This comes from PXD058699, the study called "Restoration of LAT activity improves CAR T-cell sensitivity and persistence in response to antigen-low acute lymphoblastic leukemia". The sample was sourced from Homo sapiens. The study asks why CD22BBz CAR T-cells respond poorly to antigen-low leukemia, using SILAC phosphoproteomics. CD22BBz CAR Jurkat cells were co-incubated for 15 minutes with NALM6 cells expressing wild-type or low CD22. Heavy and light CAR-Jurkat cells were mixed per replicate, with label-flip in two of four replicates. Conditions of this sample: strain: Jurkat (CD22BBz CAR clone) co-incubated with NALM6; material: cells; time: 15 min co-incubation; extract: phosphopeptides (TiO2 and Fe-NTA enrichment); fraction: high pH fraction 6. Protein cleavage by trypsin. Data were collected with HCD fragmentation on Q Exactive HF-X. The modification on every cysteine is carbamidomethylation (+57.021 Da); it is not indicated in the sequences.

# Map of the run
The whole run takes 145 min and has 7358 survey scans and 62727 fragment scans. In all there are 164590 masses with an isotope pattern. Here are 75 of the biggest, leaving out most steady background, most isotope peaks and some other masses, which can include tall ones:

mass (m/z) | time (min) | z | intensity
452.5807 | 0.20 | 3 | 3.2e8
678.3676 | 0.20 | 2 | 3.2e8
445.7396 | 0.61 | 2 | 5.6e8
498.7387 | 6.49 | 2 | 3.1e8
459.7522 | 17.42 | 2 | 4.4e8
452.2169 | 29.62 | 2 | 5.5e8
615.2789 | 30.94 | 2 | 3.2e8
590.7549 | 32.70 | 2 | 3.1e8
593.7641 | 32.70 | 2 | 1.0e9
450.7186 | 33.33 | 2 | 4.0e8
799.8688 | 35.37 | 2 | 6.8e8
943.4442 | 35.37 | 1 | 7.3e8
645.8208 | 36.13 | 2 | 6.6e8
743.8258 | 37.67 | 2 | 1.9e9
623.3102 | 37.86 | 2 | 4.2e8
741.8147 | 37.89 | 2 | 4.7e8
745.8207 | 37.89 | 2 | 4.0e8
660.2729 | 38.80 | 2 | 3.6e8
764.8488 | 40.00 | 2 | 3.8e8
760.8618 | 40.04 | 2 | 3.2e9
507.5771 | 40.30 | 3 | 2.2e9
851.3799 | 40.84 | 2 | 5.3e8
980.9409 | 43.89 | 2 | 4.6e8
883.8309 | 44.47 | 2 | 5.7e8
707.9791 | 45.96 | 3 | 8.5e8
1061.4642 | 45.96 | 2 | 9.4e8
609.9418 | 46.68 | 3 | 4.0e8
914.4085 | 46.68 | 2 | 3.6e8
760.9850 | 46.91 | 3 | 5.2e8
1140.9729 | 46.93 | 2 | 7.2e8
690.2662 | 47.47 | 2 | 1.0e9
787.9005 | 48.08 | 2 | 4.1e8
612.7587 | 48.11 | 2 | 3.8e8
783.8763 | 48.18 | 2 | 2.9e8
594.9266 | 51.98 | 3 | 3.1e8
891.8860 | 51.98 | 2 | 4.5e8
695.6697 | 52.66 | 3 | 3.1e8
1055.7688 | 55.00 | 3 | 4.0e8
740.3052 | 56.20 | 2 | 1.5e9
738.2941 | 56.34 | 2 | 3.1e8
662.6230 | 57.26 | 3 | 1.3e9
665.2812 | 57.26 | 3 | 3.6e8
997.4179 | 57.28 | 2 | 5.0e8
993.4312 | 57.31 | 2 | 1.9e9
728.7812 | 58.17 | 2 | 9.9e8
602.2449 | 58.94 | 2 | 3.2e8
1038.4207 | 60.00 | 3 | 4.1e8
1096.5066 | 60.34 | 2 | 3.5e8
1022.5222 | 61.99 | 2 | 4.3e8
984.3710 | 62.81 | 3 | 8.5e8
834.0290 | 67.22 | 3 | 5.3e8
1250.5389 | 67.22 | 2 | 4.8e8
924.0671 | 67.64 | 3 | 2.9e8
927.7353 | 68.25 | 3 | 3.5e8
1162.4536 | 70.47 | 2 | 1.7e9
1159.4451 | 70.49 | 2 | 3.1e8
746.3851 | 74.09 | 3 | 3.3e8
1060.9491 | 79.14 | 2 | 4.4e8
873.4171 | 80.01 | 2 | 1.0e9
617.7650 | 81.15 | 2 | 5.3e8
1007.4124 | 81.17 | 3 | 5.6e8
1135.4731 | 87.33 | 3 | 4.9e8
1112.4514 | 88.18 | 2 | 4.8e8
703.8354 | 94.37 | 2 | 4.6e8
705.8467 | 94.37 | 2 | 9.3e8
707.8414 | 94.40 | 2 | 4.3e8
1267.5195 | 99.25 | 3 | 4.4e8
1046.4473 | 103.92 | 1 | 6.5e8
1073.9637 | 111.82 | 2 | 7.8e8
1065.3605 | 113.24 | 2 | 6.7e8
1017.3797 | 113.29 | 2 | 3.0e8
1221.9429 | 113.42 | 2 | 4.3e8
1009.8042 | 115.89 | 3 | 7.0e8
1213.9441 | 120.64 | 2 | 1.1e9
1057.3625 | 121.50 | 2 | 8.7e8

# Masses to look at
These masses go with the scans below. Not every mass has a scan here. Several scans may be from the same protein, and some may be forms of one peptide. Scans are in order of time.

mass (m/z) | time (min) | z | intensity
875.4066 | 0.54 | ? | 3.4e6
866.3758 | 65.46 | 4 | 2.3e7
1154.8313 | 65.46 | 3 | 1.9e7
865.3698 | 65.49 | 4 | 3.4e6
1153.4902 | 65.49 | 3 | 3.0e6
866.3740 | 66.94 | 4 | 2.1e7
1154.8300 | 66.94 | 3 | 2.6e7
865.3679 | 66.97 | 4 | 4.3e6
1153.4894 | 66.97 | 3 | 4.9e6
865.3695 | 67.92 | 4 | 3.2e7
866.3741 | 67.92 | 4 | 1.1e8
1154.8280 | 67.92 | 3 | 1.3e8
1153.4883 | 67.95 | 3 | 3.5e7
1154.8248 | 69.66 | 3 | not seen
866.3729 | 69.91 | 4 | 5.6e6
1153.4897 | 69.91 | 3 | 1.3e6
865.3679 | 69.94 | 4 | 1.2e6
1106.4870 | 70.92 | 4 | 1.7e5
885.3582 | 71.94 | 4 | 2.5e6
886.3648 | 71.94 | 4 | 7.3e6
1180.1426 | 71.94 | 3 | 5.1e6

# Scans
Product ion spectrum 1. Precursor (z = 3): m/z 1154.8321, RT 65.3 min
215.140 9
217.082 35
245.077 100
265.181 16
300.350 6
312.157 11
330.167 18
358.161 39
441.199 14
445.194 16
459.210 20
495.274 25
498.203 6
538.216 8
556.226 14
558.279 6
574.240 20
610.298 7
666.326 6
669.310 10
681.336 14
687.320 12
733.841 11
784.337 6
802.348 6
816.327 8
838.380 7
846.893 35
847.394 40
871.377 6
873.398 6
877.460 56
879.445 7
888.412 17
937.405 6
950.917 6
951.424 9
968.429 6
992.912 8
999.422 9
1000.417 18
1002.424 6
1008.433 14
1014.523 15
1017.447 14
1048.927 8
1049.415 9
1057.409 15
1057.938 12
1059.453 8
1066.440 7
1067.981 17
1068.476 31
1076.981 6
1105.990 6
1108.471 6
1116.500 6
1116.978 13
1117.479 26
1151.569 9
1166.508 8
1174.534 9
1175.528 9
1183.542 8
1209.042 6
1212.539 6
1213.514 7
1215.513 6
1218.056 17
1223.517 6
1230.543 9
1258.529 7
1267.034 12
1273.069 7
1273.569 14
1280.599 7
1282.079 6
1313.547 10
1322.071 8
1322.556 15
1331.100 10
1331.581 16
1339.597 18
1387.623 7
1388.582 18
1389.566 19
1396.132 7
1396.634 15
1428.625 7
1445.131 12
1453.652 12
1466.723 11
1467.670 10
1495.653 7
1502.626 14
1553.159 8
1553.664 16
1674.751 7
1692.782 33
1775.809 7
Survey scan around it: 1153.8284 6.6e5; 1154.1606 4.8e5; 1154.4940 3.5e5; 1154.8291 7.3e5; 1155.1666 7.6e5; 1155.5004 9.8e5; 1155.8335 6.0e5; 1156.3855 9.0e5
Peptide: DELTDLDQSNVTEET[Phospho]PEGEEHHPVADTENK[Label:2H(4)] [99%]
From: a variant or close relative of SERPINE1 mRNA-binding protein 1 (SERBP1, Q8NC51)
Peaks accounted for: internal LT 215.140, a2 217.082, b2 245.077, y2 265.181, a3 330.167, b3 358.161, b4-18 441.199, internal TDLD 445.194, b4 459.210, y4 495.274, b5-18 556.226, b5 574.240, y5 610.298, b6-18 669.310, y6 681.336, b6 687.320, y13^2 733.841, b7-18 784.337, b7 802.348, y15-17^2 838.380, y15^2 846.893, y15^2 13C 847.394, y8 877.460, y16-98^2 888.412, y16^2 937.405, y17-18^2 992.912, b9-18 999.422, b9-17 1000.417, y9 1014.523, b9 1017.447, y18-17^2 1057.938, y18^2 1066.440, y19-98^2 1067.981, y19-98^2 13C 1068.476, y19-17^2 1108.471, y19^2 1116.978, y19^2 13C 1117.479, y10 1151.569, y20^2 1166.508, y21-98^2 1174.534, b11-18 1212.539, b11-17 1213.514, y22-98^2 1218.056, y21^2 1223.517, b11 1230.543, y22-17^2 1258.529, y22^2 1267.034, y11 1280.599, y23-98^2 1282.079, y23-18^2 1322.071, y23-17^2 1322.556, b12 1331.581, y24-98^2 1339.597, y24^2 1388.582, y25-98^2 1396.132, y25-98^2 13C 1396.634, y25^2 1445.131, y26-98^2 1453.652, y26^2 1502.626, y27^2 1553.159, y27^2 13C 1553.664, y15-18 1674.751, y15 1692.782, y16-98 1775.809

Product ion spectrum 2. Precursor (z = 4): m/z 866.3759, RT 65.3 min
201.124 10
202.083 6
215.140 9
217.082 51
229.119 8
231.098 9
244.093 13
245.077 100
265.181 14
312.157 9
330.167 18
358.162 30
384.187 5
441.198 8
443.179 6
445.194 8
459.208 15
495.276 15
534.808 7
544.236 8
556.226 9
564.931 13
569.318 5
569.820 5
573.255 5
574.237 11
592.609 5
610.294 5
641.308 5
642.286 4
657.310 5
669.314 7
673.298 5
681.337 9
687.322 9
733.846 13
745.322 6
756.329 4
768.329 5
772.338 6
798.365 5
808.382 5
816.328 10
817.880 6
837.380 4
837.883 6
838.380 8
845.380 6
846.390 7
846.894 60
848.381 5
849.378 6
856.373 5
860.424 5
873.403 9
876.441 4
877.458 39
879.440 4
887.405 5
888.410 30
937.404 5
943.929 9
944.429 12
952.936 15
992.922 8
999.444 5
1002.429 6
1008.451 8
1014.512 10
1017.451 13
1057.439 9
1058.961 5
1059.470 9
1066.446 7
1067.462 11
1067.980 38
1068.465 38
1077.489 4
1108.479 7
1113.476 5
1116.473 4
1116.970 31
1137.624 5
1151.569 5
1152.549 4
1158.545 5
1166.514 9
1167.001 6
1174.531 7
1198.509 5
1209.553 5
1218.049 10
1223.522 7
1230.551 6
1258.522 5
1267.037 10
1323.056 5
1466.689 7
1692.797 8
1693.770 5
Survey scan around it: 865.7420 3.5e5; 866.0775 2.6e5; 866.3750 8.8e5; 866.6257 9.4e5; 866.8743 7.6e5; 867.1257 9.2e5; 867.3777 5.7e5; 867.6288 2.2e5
Same neutral mass as scan 1, in a different charge state and at about the same time. Shared peaks include that scan's y15, y15^2, y16^2, y18^2, y19^2, y20^2, y21^2 and y22^2.
Peptide: DELTDLDQSNVTEET[Phospho]PEGEEHHPVADTENK[Label:2H(4)] [99%]
From: a variant or close relative of SERPINE1 mRNA-binding protein 1 (SERBP1, Q8NC51)
Peaks accounted for: internal VT 201.124, internal SN 202.083, internal LT 215.140, a2 217.082, internal DL 229.119, internal TE 231.098, internal DQ 244.093, b2 245.077, y2 265.181, a3 330.167, b3 358.162, b4-18 441.198, internal TDLD 445.194, b4 459.208, y4 495.276, b5-18 556.226, y15^3 564.931, b5 574.237, y5 610.294, b6-18 669.314, y6 681.337, b6 687.322, y13^2 733.846, y14^2 798.365, y15-18^2 837.883, y15-17^2 838.380, y15^2 846.894, y8-17 860.424, y8 877.458, y16-98^2 888.410, y16^2 937.404, y17-98^2 952.936, y17-18^2 992.922, y9 1014.512, b9 1017.451, y18-18^2 1057.439, y18^2 1066.446, y19-98^2 1067.980, b10-18 1113.476, y29^3 1116.473, y19^2 1116.970, y10 1151.569, y20^2 1166.514, y21-98^2 1174.531, y22-98^2 1218.049, y21^2 1223.522, b11 1230.551, y22-17^2 1258.522, y22^2 1267.037, y13 1466.689, y15 1692.797

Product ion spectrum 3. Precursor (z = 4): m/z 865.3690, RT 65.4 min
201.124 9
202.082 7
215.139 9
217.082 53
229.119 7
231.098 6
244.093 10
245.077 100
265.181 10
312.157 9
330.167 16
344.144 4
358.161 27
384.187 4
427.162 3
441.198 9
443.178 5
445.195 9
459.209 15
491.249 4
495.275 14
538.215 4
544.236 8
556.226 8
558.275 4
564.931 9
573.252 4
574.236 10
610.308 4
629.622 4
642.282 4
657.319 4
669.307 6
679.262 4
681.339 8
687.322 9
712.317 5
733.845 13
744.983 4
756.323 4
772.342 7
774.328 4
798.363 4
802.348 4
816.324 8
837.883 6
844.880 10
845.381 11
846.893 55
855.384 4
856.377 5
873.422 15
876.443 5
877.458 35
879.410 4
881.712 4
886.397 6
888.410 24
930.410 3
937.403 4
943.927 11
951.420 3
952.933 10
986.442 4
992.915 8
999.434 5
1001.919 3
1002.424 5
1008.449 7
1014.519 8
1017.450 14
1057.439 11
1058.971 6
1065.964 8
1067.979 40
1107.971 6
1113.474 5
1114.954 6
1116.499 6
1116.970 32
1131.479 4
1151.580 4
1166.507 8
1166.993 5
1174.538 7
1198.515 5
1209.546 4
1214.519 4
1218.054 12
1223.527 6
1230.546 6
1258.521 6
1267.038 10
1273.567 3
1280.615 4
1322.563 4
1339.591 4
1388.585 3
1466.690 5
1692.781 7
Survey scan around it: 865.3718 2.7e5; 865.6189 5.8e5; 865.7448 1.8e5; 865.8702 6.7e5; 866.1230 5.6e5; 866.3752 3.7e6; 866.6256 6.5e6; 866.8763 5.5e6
Compared with scan 1, this peptide measures about 4.03 Da lighter. Shared peaks include scan 1's b2, b3, b4, b5, b6, b7 and b11. Moved by the same mass, divided by the ion's charge: that scan's y4 to 491.249, y15^2 to 844.880, y19^2 to 1114.954.
Peptide: DELTDLDQSNVTEET[Phospho]PEGEEHHPVADTENK [90%]
From: a variant or close relative of SERPINE1 mRNA-binding protein 1 (SERBP1, Q8NC51)
Peaks accounted for: a2 217.082, b2 245.077, a3 330.167, internal DLD 344.144, b3 358.161, b4-18 441.198, internal TDLD 445.195, b4 459.209, y4 491.249, b5-18 556.226, b5 574.236, b6-18 669.307, b6 687.322, b7 802.348, y15^2 844.880, y15^2 13C 845.381, y16-98^2 886.397, b8 930.410, b9-18 999.434, y19-98^2 1065.964, b10-18 1113.474, y19^2 1114.954, b10 1131.479, b11 1230.546

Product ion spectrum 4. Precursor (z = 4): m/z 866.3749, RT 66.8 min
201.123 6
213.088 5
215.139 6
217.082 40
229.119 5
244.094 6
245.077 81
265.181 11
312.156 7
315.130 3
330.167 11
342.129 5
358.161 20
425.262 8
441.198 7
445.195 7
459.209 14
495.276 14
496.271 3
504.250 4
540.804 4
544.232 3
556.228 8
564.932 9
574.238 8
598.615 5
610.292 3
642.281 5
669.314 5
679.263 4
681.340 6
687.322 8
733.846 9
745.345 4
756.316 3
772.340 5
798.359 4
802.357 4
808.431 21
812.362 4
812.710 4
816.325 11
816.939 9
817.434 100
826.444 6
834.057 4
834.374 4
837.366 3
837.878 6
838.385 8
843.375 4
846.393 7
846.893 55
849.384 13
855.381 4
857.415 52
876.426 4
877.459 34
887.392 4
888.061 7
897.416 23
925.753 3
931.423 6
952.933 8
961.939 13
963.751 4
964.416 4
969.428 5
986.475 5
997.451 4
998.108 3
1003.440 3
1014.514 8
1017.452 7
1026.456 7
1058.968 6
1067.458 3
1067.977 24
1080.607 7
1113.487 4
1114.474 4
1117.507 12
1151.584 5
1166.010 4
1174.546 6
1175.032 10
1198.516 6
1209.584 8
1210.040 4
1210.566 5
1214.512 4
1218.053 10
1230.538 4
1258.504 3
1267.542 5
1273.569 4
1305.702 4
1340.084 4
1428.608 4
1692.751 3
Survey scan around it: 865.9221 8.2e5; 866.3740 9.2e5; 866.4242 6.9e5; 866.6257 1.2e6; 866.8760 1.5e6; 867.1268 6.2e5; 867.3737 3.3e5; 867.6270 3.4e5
Same neutral mass as scan 1, in a different charge state. A modification may sit on another residue here, which would move the fragments between the two sites. The peaks in common include scan 1's y4, y5, y6, y8, y9, y10, y13^2 and y15^2.
Peptide: DELTDLDQSNVT[Phospho]EETPEGEEHHPVADTENK[Label:2H(4)] [98%]
From: a variant or close relative of SERPINE1 mRNA-binding protein 1 (SERBP1, Q8NC51)
Peaks accounted for: internal DL-28 201.123, internal LT 215.139, a2 217.082, internal DL 229.119, internal DQ 244.094, b2 245.077, y2 265.181, a3 330.167, b3 358.161, b4-18 441.198, internal TDLD 445.195, b4 459.209, y4 495.276, b5-18 556.228, y15^3 564.932, b5 574.238, y16^3 598.615, y5 610.292, b6-18 669.314, y6 681.340, b6 687.322, y13^2 733.846, y14^2 798.359, b7 802.357, y15-18^2 837.878, y15-17^2 838.385, y15^2 846.893, y8 877.459, y16^2 897.416, y17-18^2 952.933, y17^2 961.939, y25^3 963.751, y9 1014.514, b9 1017.452, y18^2 1026.456, y19-98^2 1067.977, b10-18 1113.487, y20-98^2 1117.507, y10 1151.584, y21-98^2 1174.546, y21-18^2 1214.512, y22-98^2 1218.053, b11 1230.538

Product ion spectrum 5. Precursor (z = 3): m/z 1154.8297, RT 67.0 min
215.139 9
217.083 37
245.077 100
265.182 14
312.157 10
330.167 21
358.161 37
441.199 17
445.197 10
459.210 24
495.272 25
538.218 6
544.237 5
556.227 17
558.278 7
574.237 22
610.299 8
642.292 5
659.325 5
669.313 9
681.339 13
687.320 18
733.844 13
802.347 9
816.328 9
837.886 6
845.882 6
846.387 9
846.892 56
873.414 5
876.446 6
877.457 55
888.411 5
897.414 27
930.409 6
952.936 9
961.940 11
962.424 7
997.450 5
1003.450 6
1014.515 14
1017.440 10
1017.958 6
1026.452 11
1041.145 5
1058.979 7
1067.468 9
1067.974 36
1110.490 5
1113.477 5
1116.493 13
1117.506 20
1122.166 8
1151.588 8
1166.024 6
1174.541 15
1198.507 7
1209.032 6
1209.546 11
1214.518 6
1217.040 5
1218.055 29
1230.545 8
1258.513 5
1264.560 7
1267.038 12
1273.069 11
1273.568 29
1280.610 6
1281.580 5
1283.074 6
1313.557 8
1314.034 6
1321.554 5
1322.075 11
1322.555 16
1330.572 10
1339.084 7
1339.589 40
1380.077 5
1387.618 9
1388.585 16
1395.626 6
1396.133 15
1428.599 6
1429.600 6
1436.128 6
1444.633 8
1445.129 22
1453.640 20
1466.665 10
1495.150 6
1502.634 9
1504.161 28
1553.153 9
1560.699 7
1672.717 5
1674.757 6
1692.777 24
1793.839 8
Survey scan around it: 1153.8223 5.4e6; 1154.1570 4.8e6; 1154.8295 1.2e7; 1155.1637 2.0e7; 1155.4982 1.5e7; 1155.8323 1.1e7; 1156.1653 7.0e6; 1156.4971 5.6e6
The same neutral mass as scan 4, in a different charge state and at about the same time. Shared peaks include that scan's y8, y9, y10, y13^2, y15^2, y16^2, y17^2 and y18^2.
Peptide: DELTDLDQSNVT[Phospho]EETPEGEEHHPVADTENK[Label:2H(4)] [85%] / DELTDLDQSNVTEET[Phospho]PEGEEHHPVADTENK[Label:2H(4)] [10%]
The peaks do not settle the modification site.
From: a variant or close relative of SERPINE1 mRNA-binding protein 1 (SERBP1, Q8NC51)
Fragments explained for the first candidate: internal LT 215.139, a2 217.083, b2 245.077, y2 265.182, a3 330.167, b3 358.161, b4-18 441.199, internal TDLD 445.197, b4 459.210, y4 495.272, b5-18 556.227, b5 574.237, y5 610.299, a6 659.325, b6-18 669.313, y6 681.339, b6 687.320, y13^2 733.844, b7 802.347, y15-18^2 837.886, y15^2 846.892, y8 877.457, y16-18^2 888.411, y16^2 897.414, b8 930.409, y17-18^2 952.936, y17^2 961.940, y9 1014.515, b9 1017.440, y18-17^2 1017.958, y18^2 1026.452, y19-98^2 1067.974, b10-18 1113.477, y20-98^2 1117.506, precursor-98^3 1122.166, y10 1151.588, y21-98^2 1174.541, y21-18^2 1214.518, y22-98^2 1218.055, b11 1230.545, y22-17^2 1258.513, y22^2 1267.038, y11 1280.610, y23-18^2 1322.075, y23-17^2 1322.555, y24-98^2 1339.589, y24-17^2 1380.077, y24^2 1388.585, y25-98^2 1396.133, y25-18^2 1436.128, y25^2 1445.129, y26-98^2 1453.640, y13 1466.665, y26^2 1502.634, y27-98^2 1504.161, y27^2 1553.153, y28-98^2 1560.699, b15-98 1672.717, y15-18 1674.757, y15 1692.777, y16 1793.839

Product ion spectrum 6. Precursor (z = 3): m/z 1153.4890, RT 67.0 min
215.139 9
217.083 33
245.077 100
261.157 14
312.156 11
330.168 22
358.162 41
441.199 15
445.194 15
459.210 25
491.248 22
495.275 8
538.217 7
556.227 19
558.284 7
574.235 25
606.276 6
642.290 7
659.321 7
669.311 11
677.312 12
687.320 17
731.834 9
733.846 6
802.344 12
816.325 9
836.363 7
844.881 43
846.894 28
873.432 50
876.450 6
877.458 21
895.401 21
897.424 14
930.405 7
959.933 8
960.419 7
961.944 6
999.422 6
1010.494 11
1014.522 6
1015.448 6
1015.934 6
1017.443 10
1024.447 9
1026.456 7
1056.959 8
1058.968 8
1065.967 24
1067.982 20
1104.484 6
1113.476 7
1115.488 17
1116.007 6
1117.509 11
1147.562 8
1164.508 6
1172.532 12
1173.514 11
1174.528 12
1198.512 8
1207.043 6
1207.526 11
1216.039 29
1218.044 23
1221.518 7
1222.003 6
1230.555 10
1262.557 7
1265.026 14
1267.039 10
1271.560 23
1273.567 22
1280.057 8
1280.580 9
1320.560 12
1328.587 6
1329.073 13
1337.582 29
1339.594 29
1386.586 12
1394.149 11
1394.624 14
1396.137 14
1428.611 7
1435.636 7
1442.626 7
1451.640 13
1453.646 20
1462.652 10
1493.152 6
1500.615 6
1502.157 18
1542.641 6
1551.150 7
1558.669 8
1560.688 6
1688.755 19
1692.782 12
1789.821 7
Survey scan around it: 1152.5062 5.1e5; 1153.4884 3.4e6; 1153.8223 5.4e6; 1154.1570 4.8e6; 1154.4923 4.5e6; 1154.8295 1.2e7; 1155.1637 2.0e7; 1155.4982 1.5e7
Same neutral mass as scan 3, at another charge, but 2 min later. A modification may sit on another residue here, which would move the fragments between the two sites. Shared peaks include that scan's b4, b5, b6, b7, b8, b11, y4 and y15^2.
Peptide: DELTDLDQSNVT[Phospho]EETPEGEEHHPVADTENK [95%]
From: a variant or close relative of SERPINE1 mRNA-binding protein 1 (SERBP1, Q8NC51)
Peaks accounted for: internal LT 215.139, a2 217.083, b2 245.077, y2 261.157, a3 330.168, b3 358.162, b4-18 441.199, internal TDLD 445.194, b4 459.210, y4 491.248, b5-18 556.227, b5 574.235, y5 606.276, b6-18 669.311, y6 677.312, b6 687.320, y13^2 731.834, b7 802.344, y15-17^2 836.363, y15^2 844.881, y8 873.432, y16^2 895.401, b8 930.405, y17^2 959.933, b9-18 999.422, y9 1010.494, y18-18^2 1015.448, y18-17^2 1015.934, b9 1017.443, y18^2 1024.447, y19-98^2 1065.967, b10-18 1113.476, y20-98^2 1115.488, y10 1147.562, y21-98^2 1172.532, y22-98^2 1216.039, y21^2 1221.518, b11 1230.555, y22^2 1265.026, y23-98^2 1280.057, y23-17^2 1320.560, y23^2 1329.073, y24-98^2 1337.582, y24^2 1386.586, b26-98^2 1435.636, b13-98 1442.626, y26-98^2 1451.640, y13 1462.652, y26^2 1500.615, y27-98^2 1502.157, y27-17^2 1542.641, y27^2 1551.150, y15 1688.755, y16 1789.821

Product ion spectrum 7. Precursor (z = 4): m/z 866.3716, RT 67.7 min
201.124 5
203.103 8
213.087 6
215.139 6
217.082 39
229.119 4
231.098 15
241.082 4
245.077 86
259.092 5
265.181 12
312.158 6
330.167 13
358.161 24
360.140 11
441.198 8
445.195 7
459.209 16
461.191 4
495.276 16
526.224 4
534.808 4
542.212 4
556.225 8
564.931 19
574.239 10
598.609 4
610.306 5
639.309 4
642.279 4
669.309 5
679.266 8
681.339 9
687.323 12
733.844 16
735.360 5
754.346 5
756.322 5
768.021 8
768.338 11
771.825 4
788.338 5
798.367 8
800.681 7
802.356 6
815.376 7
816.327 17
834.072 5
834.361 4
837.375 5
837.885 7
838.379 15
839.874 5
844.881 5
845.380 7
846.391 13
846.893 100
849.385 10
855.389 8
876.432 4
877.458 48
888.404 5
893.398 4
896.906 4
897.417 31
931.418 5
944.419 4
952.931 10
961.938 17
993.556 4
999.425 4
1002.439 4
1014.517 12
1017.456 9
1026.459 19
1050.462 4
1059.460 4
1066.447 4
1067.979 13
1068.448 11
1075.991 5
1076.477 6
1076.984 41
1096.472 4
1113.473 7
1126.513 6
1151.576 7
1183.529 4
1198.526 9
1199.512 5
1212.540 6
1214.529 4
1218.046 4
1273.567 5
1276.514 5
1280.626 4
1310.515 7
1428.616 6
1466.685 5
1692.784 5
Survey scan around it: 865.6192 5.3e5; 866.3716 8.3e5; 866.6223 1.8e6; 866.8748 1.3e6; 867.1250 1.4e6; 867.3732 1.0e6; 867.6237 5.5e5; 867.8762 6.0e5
The same neutral mass as scan 5, at another charge. A modification may sit on another residue here, which would move the fragments between the two sites. Shared peaks include scan 5's y11, y13, y13^2, y15, y15^2, y16^2, y17^2 and y18^2.
Peptide: DELTDLDQS[Phospho]NVTEETPEGEEHHPVADTENK[Label:2H(4)] [99%]
From: a variant or close relative of SERPINE1 mRNA-binding protein 1 (SERBP1, Q8NC51)
Peaks accounted for: internal VT 201.124, internal TE-28 203.103, internal TE-18 213.087, internal LT 215.139, a2 217.082, internal DL 229.119, internal TE 231.098, internal EE-18 241.082, b2 245.077, internal EE 259.092, y2 265.181, a3 330.167, b3 358.161, internal TEE 360.140, b4-18 441.198, internal TDLD 445.195, b4 459.209, internal TEET 461.191, y4 495.276, internal PEGEE 542.212, b5-18 556.225, y15^3 564.931, b5 574.239, y16^3 598.609, b6-18 669.309, internal PEGEEH 679.266, y6 681.339, b6 687.323, y13^2 733.844, y14^2 798.367, b7 802.356, y15-18^2 837.885, y15-17^2 838.379, y15^2 846.893, y8 877.458, y16-18^2 888.404, y16^2 897.417, y17-18^2 952.931, y17^2 961.938, b9-98 999.425, y9 1014.517, y18-18^2 1017.456, y18^2 1026.459, y19-18^2 1067.979, y19^2 1076.984, b10-98 1113.473, y20^2 1126.513, y10 1151.576, y21^2 1183.529, b11-98 1212.540, y22-98^2 1218.046, y11 1280.626, b11 1310.515, y13 1466.685, y15 1692.784

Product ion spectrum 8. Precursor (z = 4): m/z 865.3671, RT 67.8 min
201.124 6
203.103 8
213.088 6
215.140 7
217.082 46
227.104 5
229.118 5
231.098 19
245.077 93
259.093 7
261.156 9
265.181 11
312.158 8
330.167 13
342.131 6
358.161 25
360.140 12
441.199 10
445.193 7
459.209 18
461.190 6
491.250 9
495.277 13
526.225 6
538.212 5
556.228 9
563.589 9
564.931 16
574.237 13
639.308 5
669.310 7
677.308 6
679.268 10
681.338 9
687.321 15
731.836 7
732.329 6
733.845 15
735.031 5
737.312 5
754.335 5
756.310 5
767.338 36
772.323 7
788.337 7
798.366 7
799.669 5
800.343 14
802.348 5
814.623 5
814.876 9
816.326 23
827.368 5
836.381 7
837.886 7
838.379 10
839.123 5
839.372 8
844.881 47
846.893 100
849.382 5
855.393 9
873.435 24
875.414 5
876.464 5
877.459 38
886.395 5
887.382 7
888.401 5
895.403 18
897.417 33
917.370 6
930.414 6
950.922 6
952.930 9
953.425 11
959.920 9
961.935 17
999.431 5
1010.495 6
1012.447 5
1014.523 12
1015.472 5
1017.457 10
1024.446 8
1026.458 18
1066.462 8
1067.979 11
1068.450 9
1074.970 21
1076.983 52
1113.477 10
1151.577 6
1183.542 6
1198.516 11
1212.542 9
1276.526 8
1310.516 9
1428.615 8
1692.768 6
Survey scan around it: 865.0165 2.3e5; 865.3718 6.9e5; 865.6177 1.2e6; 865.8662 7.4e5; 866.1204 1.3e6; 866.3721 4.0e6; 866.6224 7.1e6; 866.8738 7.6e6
Same neutral mass as scan 6, at another charge. A modification may sit on another residue here, which would move the fragments between the two sites. Recurring here: that scan's y6, y8, y9, y13^2, y15^2, y16^2, y17^2 and y18^2.
Peptide: DELTDLDQS[Phospho]NVTEETPEGEEHHPVADTENK [99%]
From: a variant or close relative of SERPINE1 mRNA-binding protein 1 (SERBP1, Q8NC51)
Peaks accounted for: a2 217.082, b2 245.077, y2 261.156, a3 330.167, internal TEE-18 342.131, b3 358.161, internal TEE 360.140, b4-18 441.199, internal TDLD 445.193, b4 459.209, internal TEET 461.190, y4 491.250, b5-18 556.228, y15^3 563.589, b5 574.237, b6-18 669.310, y6 677.308, internal PEGEEH 679.268, b6 687.321, y13^2 731.836, b7 802.348, y15^2 844.881, y8 873.435, y16-18^2 886.395, y16^2 895.403, b8 930.414, y17-18^2 950.922, y17^2 959.920, b9-98 999.431, y9 1010.495, y18^2 1024.446, y19-17^2 1066.462, y19^2 1074.970, b10-98 1113.477, b11-98 1212.542, b11 1310.516

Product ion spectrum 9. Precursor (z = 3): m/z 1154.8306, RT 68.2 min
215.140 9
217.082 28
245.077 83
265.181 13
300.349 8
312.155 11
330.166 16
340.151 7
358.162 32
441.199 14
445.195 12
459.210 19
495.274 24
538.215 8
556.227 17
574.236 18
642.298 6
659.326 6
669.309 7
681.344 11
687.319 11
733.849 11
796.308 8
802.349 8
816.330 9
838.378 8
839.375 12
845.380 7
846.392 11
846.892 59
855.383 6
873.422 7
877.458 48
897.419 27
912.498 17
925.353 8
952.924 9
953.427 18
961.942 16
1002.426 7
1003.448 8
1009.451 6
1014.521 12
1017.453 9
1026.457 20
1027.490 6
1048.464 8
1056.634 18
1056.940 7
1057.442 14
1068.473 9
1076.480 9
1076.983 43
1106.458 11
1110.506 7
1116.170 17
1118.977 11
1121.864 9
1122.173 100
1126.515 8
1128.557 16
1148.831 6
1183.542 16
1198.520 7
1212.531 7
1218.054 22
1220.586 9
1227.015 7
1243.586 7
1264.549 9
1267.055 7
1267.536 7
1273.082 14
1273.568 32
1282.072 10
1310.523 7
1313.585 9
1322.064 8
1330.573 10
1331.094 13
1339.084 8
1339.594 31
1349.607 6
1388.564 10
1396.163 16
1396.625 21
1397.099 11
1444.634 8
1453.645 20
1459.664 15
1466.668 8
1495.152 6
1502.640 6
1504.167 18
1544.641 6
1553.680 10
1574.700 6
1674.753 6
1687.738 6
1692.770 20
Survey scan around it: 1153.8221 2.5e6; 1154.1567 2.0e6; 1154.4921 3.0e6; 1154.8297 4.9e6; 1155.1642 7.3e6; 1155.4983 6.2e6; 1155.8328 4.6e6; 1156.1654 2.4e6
Same neutral mass as scan 4, at another charge. A modification may sit on another residue here, which would move the fragments between the two sites. The peaks in common include that scan's y6, y8, y9, y13^2, y15^2, y16^2, y17^2 and y18^2.
Peptide: DELTDLDQS[Phospho]NVTEETPEGEEHHPVADTENK[Label:2H(4)] [99%]
From: a variant or close relative of SERPINE1 mRNA-binding protein 1 (SERBP1, Q8NC51)
Peaks accounted for: internal LT 215.140, a2 217.082, b2 245.077, y2 265.181, a3 330.166, b3-18 340.151, b3 358.162, b4-18 441.199, internal TDLD 445.195, b4 459.210, y4 495.274, b5-18 556.227, b5 574.236, a6 659.326, b6-18 669.309, y6 681.344, b6 687.319, y13^2 733.849, b7 802.349, y15-17^2 838.378, y15^2 846.892, y8 877.458, y16^2 897.419, y17-18^2 952.924, y17-17^2 953.427, y17^2 961.942, y9 1014.521, y18-18^2 1017.453, y18^2 1026.457, y19-17^2 1068.473, y19^2 1076.983, precursor-98^3 1122.173, y20^2 1126.515, precursor-18^3 1148.831, y21^2 1183.542, b11-98 1212.531, y22-98^2 1218.054, y22^2 1267.055, y23-98^2 1282.072, b11 1310.523, b12-98 1313.585, y23-18^2 1322.064, y24-98^2 1339.594, y24^2 1388.564, y26-98^2 1453.645, y13 1466.668, y26^2 1502.640, y27-98^2 1504.167, y27-17^2 1544.641, y15-18 1674.753, y15 1692.770

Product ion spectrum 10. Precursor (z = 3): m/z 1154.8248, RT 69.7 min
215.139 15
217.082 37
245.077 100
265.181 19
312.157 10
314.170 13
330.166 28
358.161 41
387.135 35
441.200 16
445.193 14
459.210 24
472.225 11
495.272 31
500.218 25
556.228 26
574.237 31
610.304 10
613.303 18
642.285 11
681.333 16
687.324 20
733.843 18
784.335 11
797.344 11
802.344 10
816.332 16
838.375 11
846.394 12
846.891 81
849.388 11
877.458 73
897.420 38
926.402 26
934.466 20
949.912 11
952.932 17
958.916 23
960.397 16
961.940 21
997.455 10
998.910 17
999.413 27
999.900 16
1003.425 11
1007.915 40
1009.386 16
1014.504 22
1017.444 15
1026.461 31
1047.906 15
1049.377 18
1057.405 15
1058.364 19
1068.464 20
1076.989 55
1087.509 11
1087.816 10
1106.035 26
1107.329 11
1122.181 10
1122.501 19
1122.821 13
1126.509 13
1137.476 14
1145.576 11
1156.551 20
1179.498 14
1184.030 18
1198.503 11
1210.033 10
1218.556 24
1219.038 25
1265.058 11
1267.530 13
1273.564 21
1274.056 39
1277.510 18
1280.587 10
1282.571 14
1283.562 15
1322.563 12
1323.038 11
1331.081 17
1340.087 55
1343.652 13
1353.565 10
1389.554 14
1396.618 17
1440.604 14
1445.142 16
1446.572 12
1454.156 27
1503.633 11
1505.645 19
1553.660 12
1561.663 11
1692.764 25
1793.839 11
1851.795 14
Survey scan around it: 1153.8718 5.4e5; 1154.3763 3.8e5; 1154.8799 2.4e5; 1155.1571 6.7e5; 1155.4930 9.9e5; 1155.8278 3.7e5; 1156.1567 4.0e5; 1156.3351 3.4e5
Same neutral mass as scan 7, at another charge, but 2 min later. The peaks in common include that scan's y13^2, y15, y15^2, y16^2, y17^2, y18^2, y19^2 and y20^2.
Peptide: DELTDLDQS[Phospho]NVTEETPEGEEHHPVADTENK[Label:2H(4)] [98%]
From: a variant or close relative of SERPINE1 mRNA-binding protein 1 (SERBP1, Q8NC51)
Peaks accounted for: internal LT 215.139, a2 217.082, b2 245.077, y2 265.181, a3 330.166, b3 358.161, b4-18 441.200, internal TDLD 445.193, b4 459.210, y4 495.272, b5-18 556.228, b5 574.237, y5 610.304, y6 681.333, b6 687.324, y13^2 733.843, b7-18 784.335, b7 802.344, y15-17^2 838.375, y15^2 846.891, y8 877.458, y16^2 897.420, y17-18^2 952.932, y17^2 961.940, b9-98 999.413, y9 1014.504, y18-18^2 1017.444, y18^2 1026.461, y19-17^2 1068.464, y19^2 1076.989, precursor-98^3 1122.181, y20^2 1126.509, y23-17^2 1322.563, y23^2 1331.081, y25^2 1445.142, y15 1692.764, y16 1793.839

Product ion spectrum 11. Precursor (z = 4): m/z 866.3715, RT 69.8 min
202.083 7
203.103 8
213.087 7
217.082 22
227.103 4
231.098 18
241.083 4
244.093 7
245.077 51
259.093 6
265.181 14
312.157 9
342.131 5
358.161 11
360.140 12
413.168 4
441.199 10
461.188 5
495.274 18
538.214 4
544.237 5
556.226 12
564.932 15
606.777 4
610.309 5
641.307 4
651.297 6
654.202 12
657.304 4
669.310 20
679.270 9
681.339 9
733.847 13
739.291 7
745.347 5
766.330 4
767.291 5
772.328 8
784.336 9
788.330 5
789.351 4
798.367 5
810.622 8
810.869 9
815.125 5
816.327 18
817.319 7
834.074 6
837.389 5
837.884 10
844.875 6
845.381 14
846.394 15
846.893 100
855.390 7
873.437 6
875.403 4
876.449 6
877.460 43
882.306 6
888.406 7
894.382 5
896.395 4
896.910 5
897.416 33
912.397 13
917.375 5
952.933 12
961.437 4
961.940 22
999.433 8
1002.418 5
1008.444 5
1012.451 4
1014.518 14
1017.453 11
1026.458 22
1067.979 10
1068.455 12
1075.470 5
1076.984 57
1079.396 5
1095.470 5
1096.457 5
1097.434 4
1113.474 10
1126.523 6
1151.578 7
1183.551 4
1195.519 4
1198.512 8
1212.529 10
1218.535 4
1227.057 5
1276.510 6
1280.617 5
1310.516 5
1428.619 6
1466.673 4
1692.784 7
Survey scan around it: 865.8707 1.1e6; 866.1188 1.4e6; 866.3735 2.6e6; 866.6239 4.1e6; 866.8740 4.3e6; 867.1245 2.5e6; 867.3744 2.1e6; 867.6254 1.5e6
Same precursor as scan 7, but 2 min later. A modification may sit on another residue here, which would move the fragments between the two sites. Shared peaks include that scan's y15^2, y15^3, y16^2, y17^2, y18^2, y19^2, y20^2 and y21^2.
Peptide: DELT[Phospho]DLDQSNVTEETPEGEEHHPVADTENK[Label:2H(4)] [99%]
From: a variant or close relative of SERPINE1 mRNA-binding protein 1 (SERBP1, Q8NC51)
Peaks accounted for: internal SN 202.083, internal TE-28 203.103, internal TE-18 213.087, a2 217.082, internal PE 227.103, internal TE 231.098, internal EE-18 241.083, internal DQ 244.093, b2 245.077, internal EE 259.093, y2 265.181, internal TEE-18 342.131, b3 358.161, internal TEE 360.140, internal PEGE 413.168, b4-98 441.199, internal TEET 461.188, y4 495.274, b5-98 556.226, y15^3 564.932, b5 654.202, b6-98 669.310, internal PEGEEH 679.270, y6 681.339, y13^2 733.847, a6 739.291, b6 767.291, b7-98 784.336, y14^2 798.367, y15-18^2 837.884, y15^2 846.893, y8 877.460, b7 882.306, y16-18^2 888.406, y16^2 897.416, b8-98 912.397, y17-18^2 952.933, y17^2 961.940, b9-98 999.433, y9 1014.518, y18-18^2 1017.453, y18^2 1026.458, y19-18^2 1067.979, y19^2 1076.984, b9-18 1079.396, b10-98 1113.474, y20^2 1126.523, y10 1151.578, y21^2 1183.551, b11-98 1212.529, y22-17^2 1218.535, y22^2 1227.057, y11 1280.617, b11 1310.516, y13 1466.673, y15 1692.784

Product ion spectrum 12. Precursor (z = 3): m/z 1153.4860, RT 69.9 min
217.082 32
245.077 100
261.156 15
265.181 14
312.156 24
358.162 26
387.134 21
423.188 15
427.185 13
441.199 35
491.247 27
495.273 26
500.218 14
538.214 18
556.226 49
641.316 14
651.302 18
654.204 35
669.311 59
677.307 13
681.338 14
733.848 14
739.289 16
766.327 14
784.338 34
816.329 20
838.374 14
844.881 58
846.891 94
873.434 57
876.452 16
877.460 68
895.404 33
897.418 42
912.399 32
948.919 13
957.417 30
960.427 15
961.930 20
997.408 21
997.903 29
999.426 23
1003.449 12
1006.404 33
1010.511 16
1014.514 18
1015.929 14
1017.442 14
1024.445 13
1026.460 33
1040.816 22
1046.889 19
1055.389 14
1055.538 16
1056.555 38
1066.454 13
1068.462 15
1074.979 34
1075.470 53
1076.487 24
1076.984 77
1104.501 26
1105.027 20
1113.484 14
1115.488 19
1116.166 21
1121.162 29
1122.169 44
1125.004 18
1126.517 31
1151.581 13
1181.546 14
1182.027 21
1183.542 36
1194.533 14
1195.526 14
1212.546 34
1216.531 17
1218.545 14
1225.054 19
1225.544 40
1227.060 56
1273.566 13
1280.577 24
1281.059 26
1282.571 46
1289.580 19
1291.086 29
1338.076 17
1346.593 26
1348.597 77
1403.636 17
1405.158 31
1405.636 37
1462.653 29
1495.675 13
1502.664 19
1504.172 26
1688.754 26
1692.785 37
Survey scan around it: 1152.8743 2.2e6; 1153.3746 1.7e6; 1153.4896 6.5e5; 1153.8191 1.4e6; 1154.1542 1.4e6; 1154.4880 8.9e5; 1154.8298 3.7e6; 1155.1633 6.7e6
The same neutral mass as scan 8, in a different charge state, but 2 min later. A modification may sit on another residue here, which would move the fragments between the two sites. The peaks in common include scan 8's y2, y4, y6, y8, y15^2, y16^2, y18^2 and y19^2.
Peptide: DELT[Phospho]DLDQSNVTEETPEGEEHHPVADTENK [99%]
From: a variant or close relative of SERPINE1 mRNA-binding protein 1 (SERBP1, Q8NC51)
Peaks accounted for: a2 217.082, b2 245.077, y2 261.156, b3 358.162, b4-98 441.199, y4 491.247, b5-98 556.226, b5 654.204, b6-98 669.311, y6 677.307, b7-98 784.338, y15^2 844.881, y8 873.434, y16^2 895.404, b8-98 912.399, b9-98 999.426, y18-17^2 1015.929, y18^2 1024.445, y19-17^2 1066.454, y19^2 1074.979, b10-98 1113.484, y20-18^2 1115.488, b11-98 1212.546, y22-17^2 1216.531, y22^2 1225.054, y24-17^2 1338.076, y24^2 1346.593, y12 1405.636, y13 1462.653, y15 1688.754

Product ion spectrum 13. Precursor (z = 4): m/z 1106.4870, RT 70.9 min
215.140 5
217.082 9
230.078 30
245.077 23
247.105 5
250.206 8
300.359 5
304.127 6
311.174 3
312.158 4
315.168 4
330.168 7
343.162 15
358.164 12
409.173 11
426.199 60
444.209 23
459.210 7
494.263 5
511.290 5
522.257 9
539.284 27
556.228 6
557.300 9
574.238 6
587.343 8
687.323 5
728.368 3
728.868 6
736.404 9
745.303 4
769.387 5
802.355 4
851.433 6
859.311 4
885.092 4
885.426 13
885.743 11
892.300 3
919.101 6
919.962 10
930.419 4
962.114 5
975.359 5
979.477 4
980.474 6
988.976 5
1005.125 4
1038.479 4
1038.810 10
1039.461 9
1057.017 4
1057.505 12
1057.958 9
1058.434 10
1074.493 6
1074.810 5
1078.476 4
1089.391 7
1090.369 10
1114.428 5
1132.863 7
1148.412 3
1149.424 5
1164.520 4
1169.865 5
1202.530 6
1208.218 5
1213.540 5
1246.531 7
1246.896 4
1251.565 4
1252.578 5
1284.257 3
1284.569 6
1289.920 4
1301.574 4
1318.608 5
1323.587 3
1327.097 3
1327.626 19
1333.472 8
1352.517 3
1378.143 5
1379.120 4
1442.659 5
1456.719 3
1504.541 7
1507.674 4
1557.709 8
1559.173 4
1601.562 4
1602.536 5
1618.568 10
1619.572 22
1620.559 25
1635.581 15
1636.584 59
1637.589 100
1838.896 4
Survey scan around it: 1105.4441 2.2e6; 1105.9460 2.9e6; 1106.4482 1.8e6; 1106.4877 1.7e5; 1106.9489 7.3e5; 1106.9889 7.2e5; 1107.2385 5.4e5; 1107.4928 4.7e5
Against scan 2, this peptide measures about 960.44 Da heavier. The peaks in common include that scan's b2, b3, b4, b5 and b6. Moved by the same mass, divided by the ion's charge: scan 2's y15^3 to 885.092 (y23^3 here).
Peptide: DELTDLDQSNVTEET[Phospho]PEGEEHHPVADTENK[Label:2H(4)]ENEVEEVK[Label:2H(4)] [55%] / DELTDLDQS[Phospho]NVTEETPEGEEHHPVADTENK[Label:2H(4)]ENEVEEVK[Label:2H(4)] [15%] / DELTDLDQSNVT[Phospho]EETPEGEEHHPVADTENK[Label:2H(4)]ENEVEEVK[Label:2H(4)] [10%] / DELTDLDQSNVTEETPEGEEHHPVADT[Phospho]ENK[Label:2H(4)]ENEVEEVK[Label:2H(4)] [10%]
The peaks do not settle the modification site.
From: a variant or close relative of SERPINE1 mRNA-binding protein 1 (SERBP1, Q8NC51)
Fragments explained for the first candidate: a2 217.082, b2 245.077, y2 250.206, a3 330.168, b3 358.164, b4 459.210, b5-18 556.228, b5 574.238, b6 687.323, y12^2 728.368, y12^2 13C 728.868, y6 736.404, b7 802.355, y23^3 885.092, b8 930.419, y8 979.477, b11-17 1213.540, y23-17^2 1318.608

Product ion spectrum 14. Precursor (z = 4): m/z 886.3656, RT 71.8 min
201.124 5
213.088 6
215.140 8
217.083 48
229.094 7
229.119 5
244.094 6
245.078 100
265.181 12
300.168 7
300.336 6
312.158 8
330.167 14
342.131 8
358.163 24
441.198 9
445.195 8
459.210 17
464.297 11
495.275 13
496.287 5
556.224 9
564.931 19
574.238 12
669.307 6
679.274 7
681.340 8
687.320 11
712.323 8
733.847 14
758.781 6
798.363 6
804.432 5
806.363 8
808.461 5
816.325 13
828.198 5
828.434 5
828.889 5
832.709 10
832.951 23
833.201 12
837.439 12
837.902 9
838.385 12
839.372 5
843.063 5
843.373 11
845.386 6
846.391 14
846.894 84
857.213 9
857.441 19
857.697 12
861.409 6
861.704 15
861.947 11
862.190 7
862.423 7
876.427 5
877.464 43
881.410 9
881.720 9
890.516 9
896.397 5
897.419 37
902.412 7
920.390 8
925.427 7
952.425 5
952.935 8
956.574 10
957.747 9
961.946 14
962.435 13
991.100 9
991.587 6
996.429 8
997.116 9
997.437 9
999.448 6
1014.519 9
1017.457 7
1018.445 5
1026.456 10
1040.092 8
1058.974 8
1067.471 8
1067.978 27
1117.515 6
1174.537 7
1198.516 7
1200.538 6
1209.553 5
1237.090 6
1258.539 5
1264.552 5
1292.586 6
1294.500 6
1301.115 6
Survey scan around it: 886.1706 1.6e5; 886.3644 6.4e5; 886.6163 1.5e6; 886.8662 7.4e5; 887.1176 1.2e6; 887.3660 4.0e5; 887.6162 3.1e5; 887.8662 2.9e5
Relative to scan 2, the neutral mass is about 79.96 Da heavier. The peaks in common include scan 2's y4, y6, y8, y9, y13^2, y14^2, y15^2 and y15^3.
Peptide: DELTDLDQS[Phospho]NVT[Phospho]EETPEGEEHHPVADTENK[Label:2H(4)] [70%] / DELTDLDQS[Phospho]NVTEET[Phospho]PEGEEHHPVADTENK[Label:2H(4)] [25%]
The peaks do not settle the modification site.
From: a variant or close relative of SERPINE1 mRNA-binding protein 1 (SERBP1, Q8NC51)
Fragments explained for the first candidate: internal DL-28 201.124, internal LT 215.140, a2 217.083, internal DL 229.119, internal DQ 244.094, b2 245.078, y2 265.181, a3 330.167, b3 358.163, b4-18 441.198, internal TDLD 445.195, b4 459.210, y4 495.275, b5-18 556.224, y15^3 564.931, b5 574.238, b6-18 669.307, internal PEGEEH 679.274, y6 681.340, b6 687.320, y13^2 733.847, y14^2 798.363, y15-18^2 837.902, y15-17^2 838.385, y15^2 846.894, y8 877.464, y16^2 897.419, y17-18^2 952.935, y17^2 961.946, y9 1014.519, y18-18^2 1017.457, y18^2 1026.456, y19-98^2 1067.978, y20-98^2 1117.515, y21-98^2 1174.537

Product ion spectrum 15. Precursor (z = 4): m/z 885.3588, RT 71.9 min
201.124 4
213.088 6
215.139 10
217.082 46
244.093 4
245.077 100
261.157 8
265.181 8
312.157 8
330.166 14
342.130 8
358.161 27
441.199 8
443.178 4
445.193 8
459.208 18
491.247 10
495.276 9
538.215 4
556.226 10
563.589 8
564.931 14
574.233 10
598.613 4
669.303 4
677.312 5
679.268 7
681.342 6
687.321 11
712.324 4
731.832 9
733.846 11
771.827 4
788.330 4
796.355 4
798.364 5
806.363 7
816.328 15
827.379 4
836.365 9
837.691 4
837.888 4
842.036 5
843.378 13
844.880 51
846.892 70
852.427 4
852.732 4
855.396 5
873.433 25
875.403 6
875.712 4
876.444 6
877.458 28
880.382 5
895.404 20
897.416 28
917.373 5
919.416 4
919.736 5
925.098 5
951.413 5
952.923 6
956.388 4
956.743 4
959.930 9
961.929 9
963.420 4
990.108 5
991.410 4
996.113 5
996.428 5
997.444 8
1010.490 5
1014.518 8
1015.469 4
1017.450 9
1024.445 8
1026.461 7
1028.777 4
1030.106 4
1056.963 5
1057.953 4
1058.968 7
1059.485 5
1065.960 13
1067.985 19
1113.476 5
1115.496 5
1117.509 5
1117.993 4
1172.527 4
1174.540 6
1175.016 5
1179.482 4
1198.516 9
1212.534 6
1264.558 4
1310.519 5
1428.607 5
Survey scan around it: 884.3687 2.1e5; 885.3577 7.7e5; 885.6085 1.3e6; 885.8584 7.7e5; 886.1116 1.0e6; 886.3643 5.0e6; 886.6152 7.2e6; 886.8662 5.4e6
Relative to scan 3, this peptide measures about 79.96 Da heavier. Shared peaks include scan 3's b2, b3, b4, b5, b6, y4 and y15^2. Moved by the same mass: scan 3's b11 to 1310.519.
Peptide: DELTDLDQS[Phospho]NVT[Phospho]EETPEGEEHHPVADTENK [98%]
From: a variant or close relative of SERPINE1 mRNA-binding protein 1 (SERBP1, Q8NC51)
Peaks accounted for: internal LT 215.139, a2 217.082, internal DQ 244.093, b2 245.077, y2 261.157, a3 330.166, b3 358.161, b4-18 441.199, internal TDLD 445.193, b4 459.208, y4 491.247, b5-18 556.226, y15^3 563.589, b5 574.233, b6-18 669.303, y6 677.312, internal PEGEEH 679.268, b6 687.321, y13^2 731.832, y14^2 796.355, y15-17^2 836.365, y15^2 844.880, y8 873.433, y16^2 895.404, y17-17^2 951.413, y17^2 959.930, y9 1010.490, y18^2 1024.445, y19-98^2 1065.960, b10-98 1113.476, y20-98^2 1115.496, y21-98^2 1172.527, b11-98 1212.534, b11 1310.519

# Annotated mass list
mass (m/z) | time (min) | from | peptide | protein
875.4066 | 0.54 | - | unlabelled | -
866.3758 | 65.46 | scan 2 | DELTDLDQSNVTEET[Phospho]PEGEEHHPVADTENK[Label:2H(4)] | a variant or close relative of SERBP1
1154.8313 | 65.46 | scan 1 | DELTDLDQSNVTEET[Phospho]PEGEEHHPVADTENK[Label:2H(4)] | a variant or close relative of SERBP1
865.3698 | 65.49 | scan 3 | DELTDLDQSNVTEET[Phospho]PEGEEHHPVADTENK | a variant or close relative of SERBP1
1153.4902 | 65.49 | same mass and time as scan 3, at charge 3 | DELTDLDQSNVTEET[Phospho]PEGEEHHPVADTENK | a variant or close relative of SERBP1
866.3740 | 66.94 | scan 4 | DELTDLDQSNVT[Phospho]EETPEGEEHHPVADTENK[Label:2H(4)] | a variant or close relative of SERBP1
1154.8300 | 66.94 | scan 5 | DELTDLDQSNVT[Phospho]EETPEGEEHHPVADTENK[Label:2H(4)] (site uncertain) | a variant or close relative of SERBP1
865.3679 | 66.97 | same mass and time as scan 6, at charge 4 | DELTDLDQSNVT[Phospho]EETPEGEEHHPVADTENK | a variant or close relative of SERBP1
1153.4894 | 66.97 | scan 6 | DELTDLDQSNVT[Phospho]EETPEGEEHHPVADTENK | a variant or close relative of SERBP1
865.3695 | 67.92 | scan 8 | DELTDLDQS[Phospho]NVTEETPEGEEHHPVADTENK | a variant or close relative of SERBP1
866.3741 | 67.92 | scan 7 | DELTDLDQS[Phospho]NVTEETPEGEEHHPVADTENK[Label:2H(4)] | a variant or close relative of SERBP1
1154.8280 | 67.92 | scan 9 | DELTDLDQS[Phospho]NVTEETPEGEEHHPVADTENK[Label:2H(4)] | a variant or close relative of SERBP1
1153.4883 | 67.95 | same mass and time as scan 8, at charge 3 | DELTDLDQS[Phospho]NVTEETPEGEEHHPVADTENK | a variant or close relative of SERBP1
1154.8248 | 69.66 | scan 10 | DELTDLDQS[Phospho]NVTEETPEGEEHHPVADTENK[Label:2H(4)] | a variant or close relative of SERBP1
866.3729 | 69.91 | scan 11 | DELT[Phospho]DLDQSNVTEETPEGEEHHPVADTENK[Label:2H(4)] | a variant or close relative of SERBP1
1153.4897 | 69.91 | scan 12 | DELT[Phospho]DLDQSNVTEETPEGEEHHPVADTENK | a variant or close relative of SERBP1
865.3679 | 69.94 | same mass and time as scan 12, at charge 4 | DELT[Phospho]DLDQSNVTEETPEGEEHHPVADTENK | a variant or close relative of SERBP1
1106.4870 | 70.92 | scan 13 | DELTDLDQSNVTEET[Phospho]PEGEEHHPVADTENK[Label:2H(4)]ENEVEEVK[Label:2H(4)] (site uncertain) | a variant or close relative of SERBP1
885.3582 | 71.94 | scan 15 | DELTDLDQS[Phospho]NVT[Phospho]EETPEGEEHHPVADTENK | a variant or close relative of SERBP1
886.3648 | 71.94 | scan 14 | DELTDLDQS[Phospho]NVT[Phospho]EETPEGEEHHPVADTENK[Label:2H(4)] (site uncertain) | a variant or close relative of SERBP1
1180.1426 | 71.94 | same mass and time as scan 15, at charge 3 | DELTDLDQS[Phospho]NVT[Phospho]EETPEGEEHHPVADTENK | a variant or close relative of SERBP1

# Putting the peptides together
- Scans 1, 2, 3, 4, 5, 6, 7, 8, 9, 10, 11, 12, 13, 14 and 15: 2 peptides of SERPINE1 mRNA-binding protein 1 (SERBP1, Q8NC51) or of its close relatives.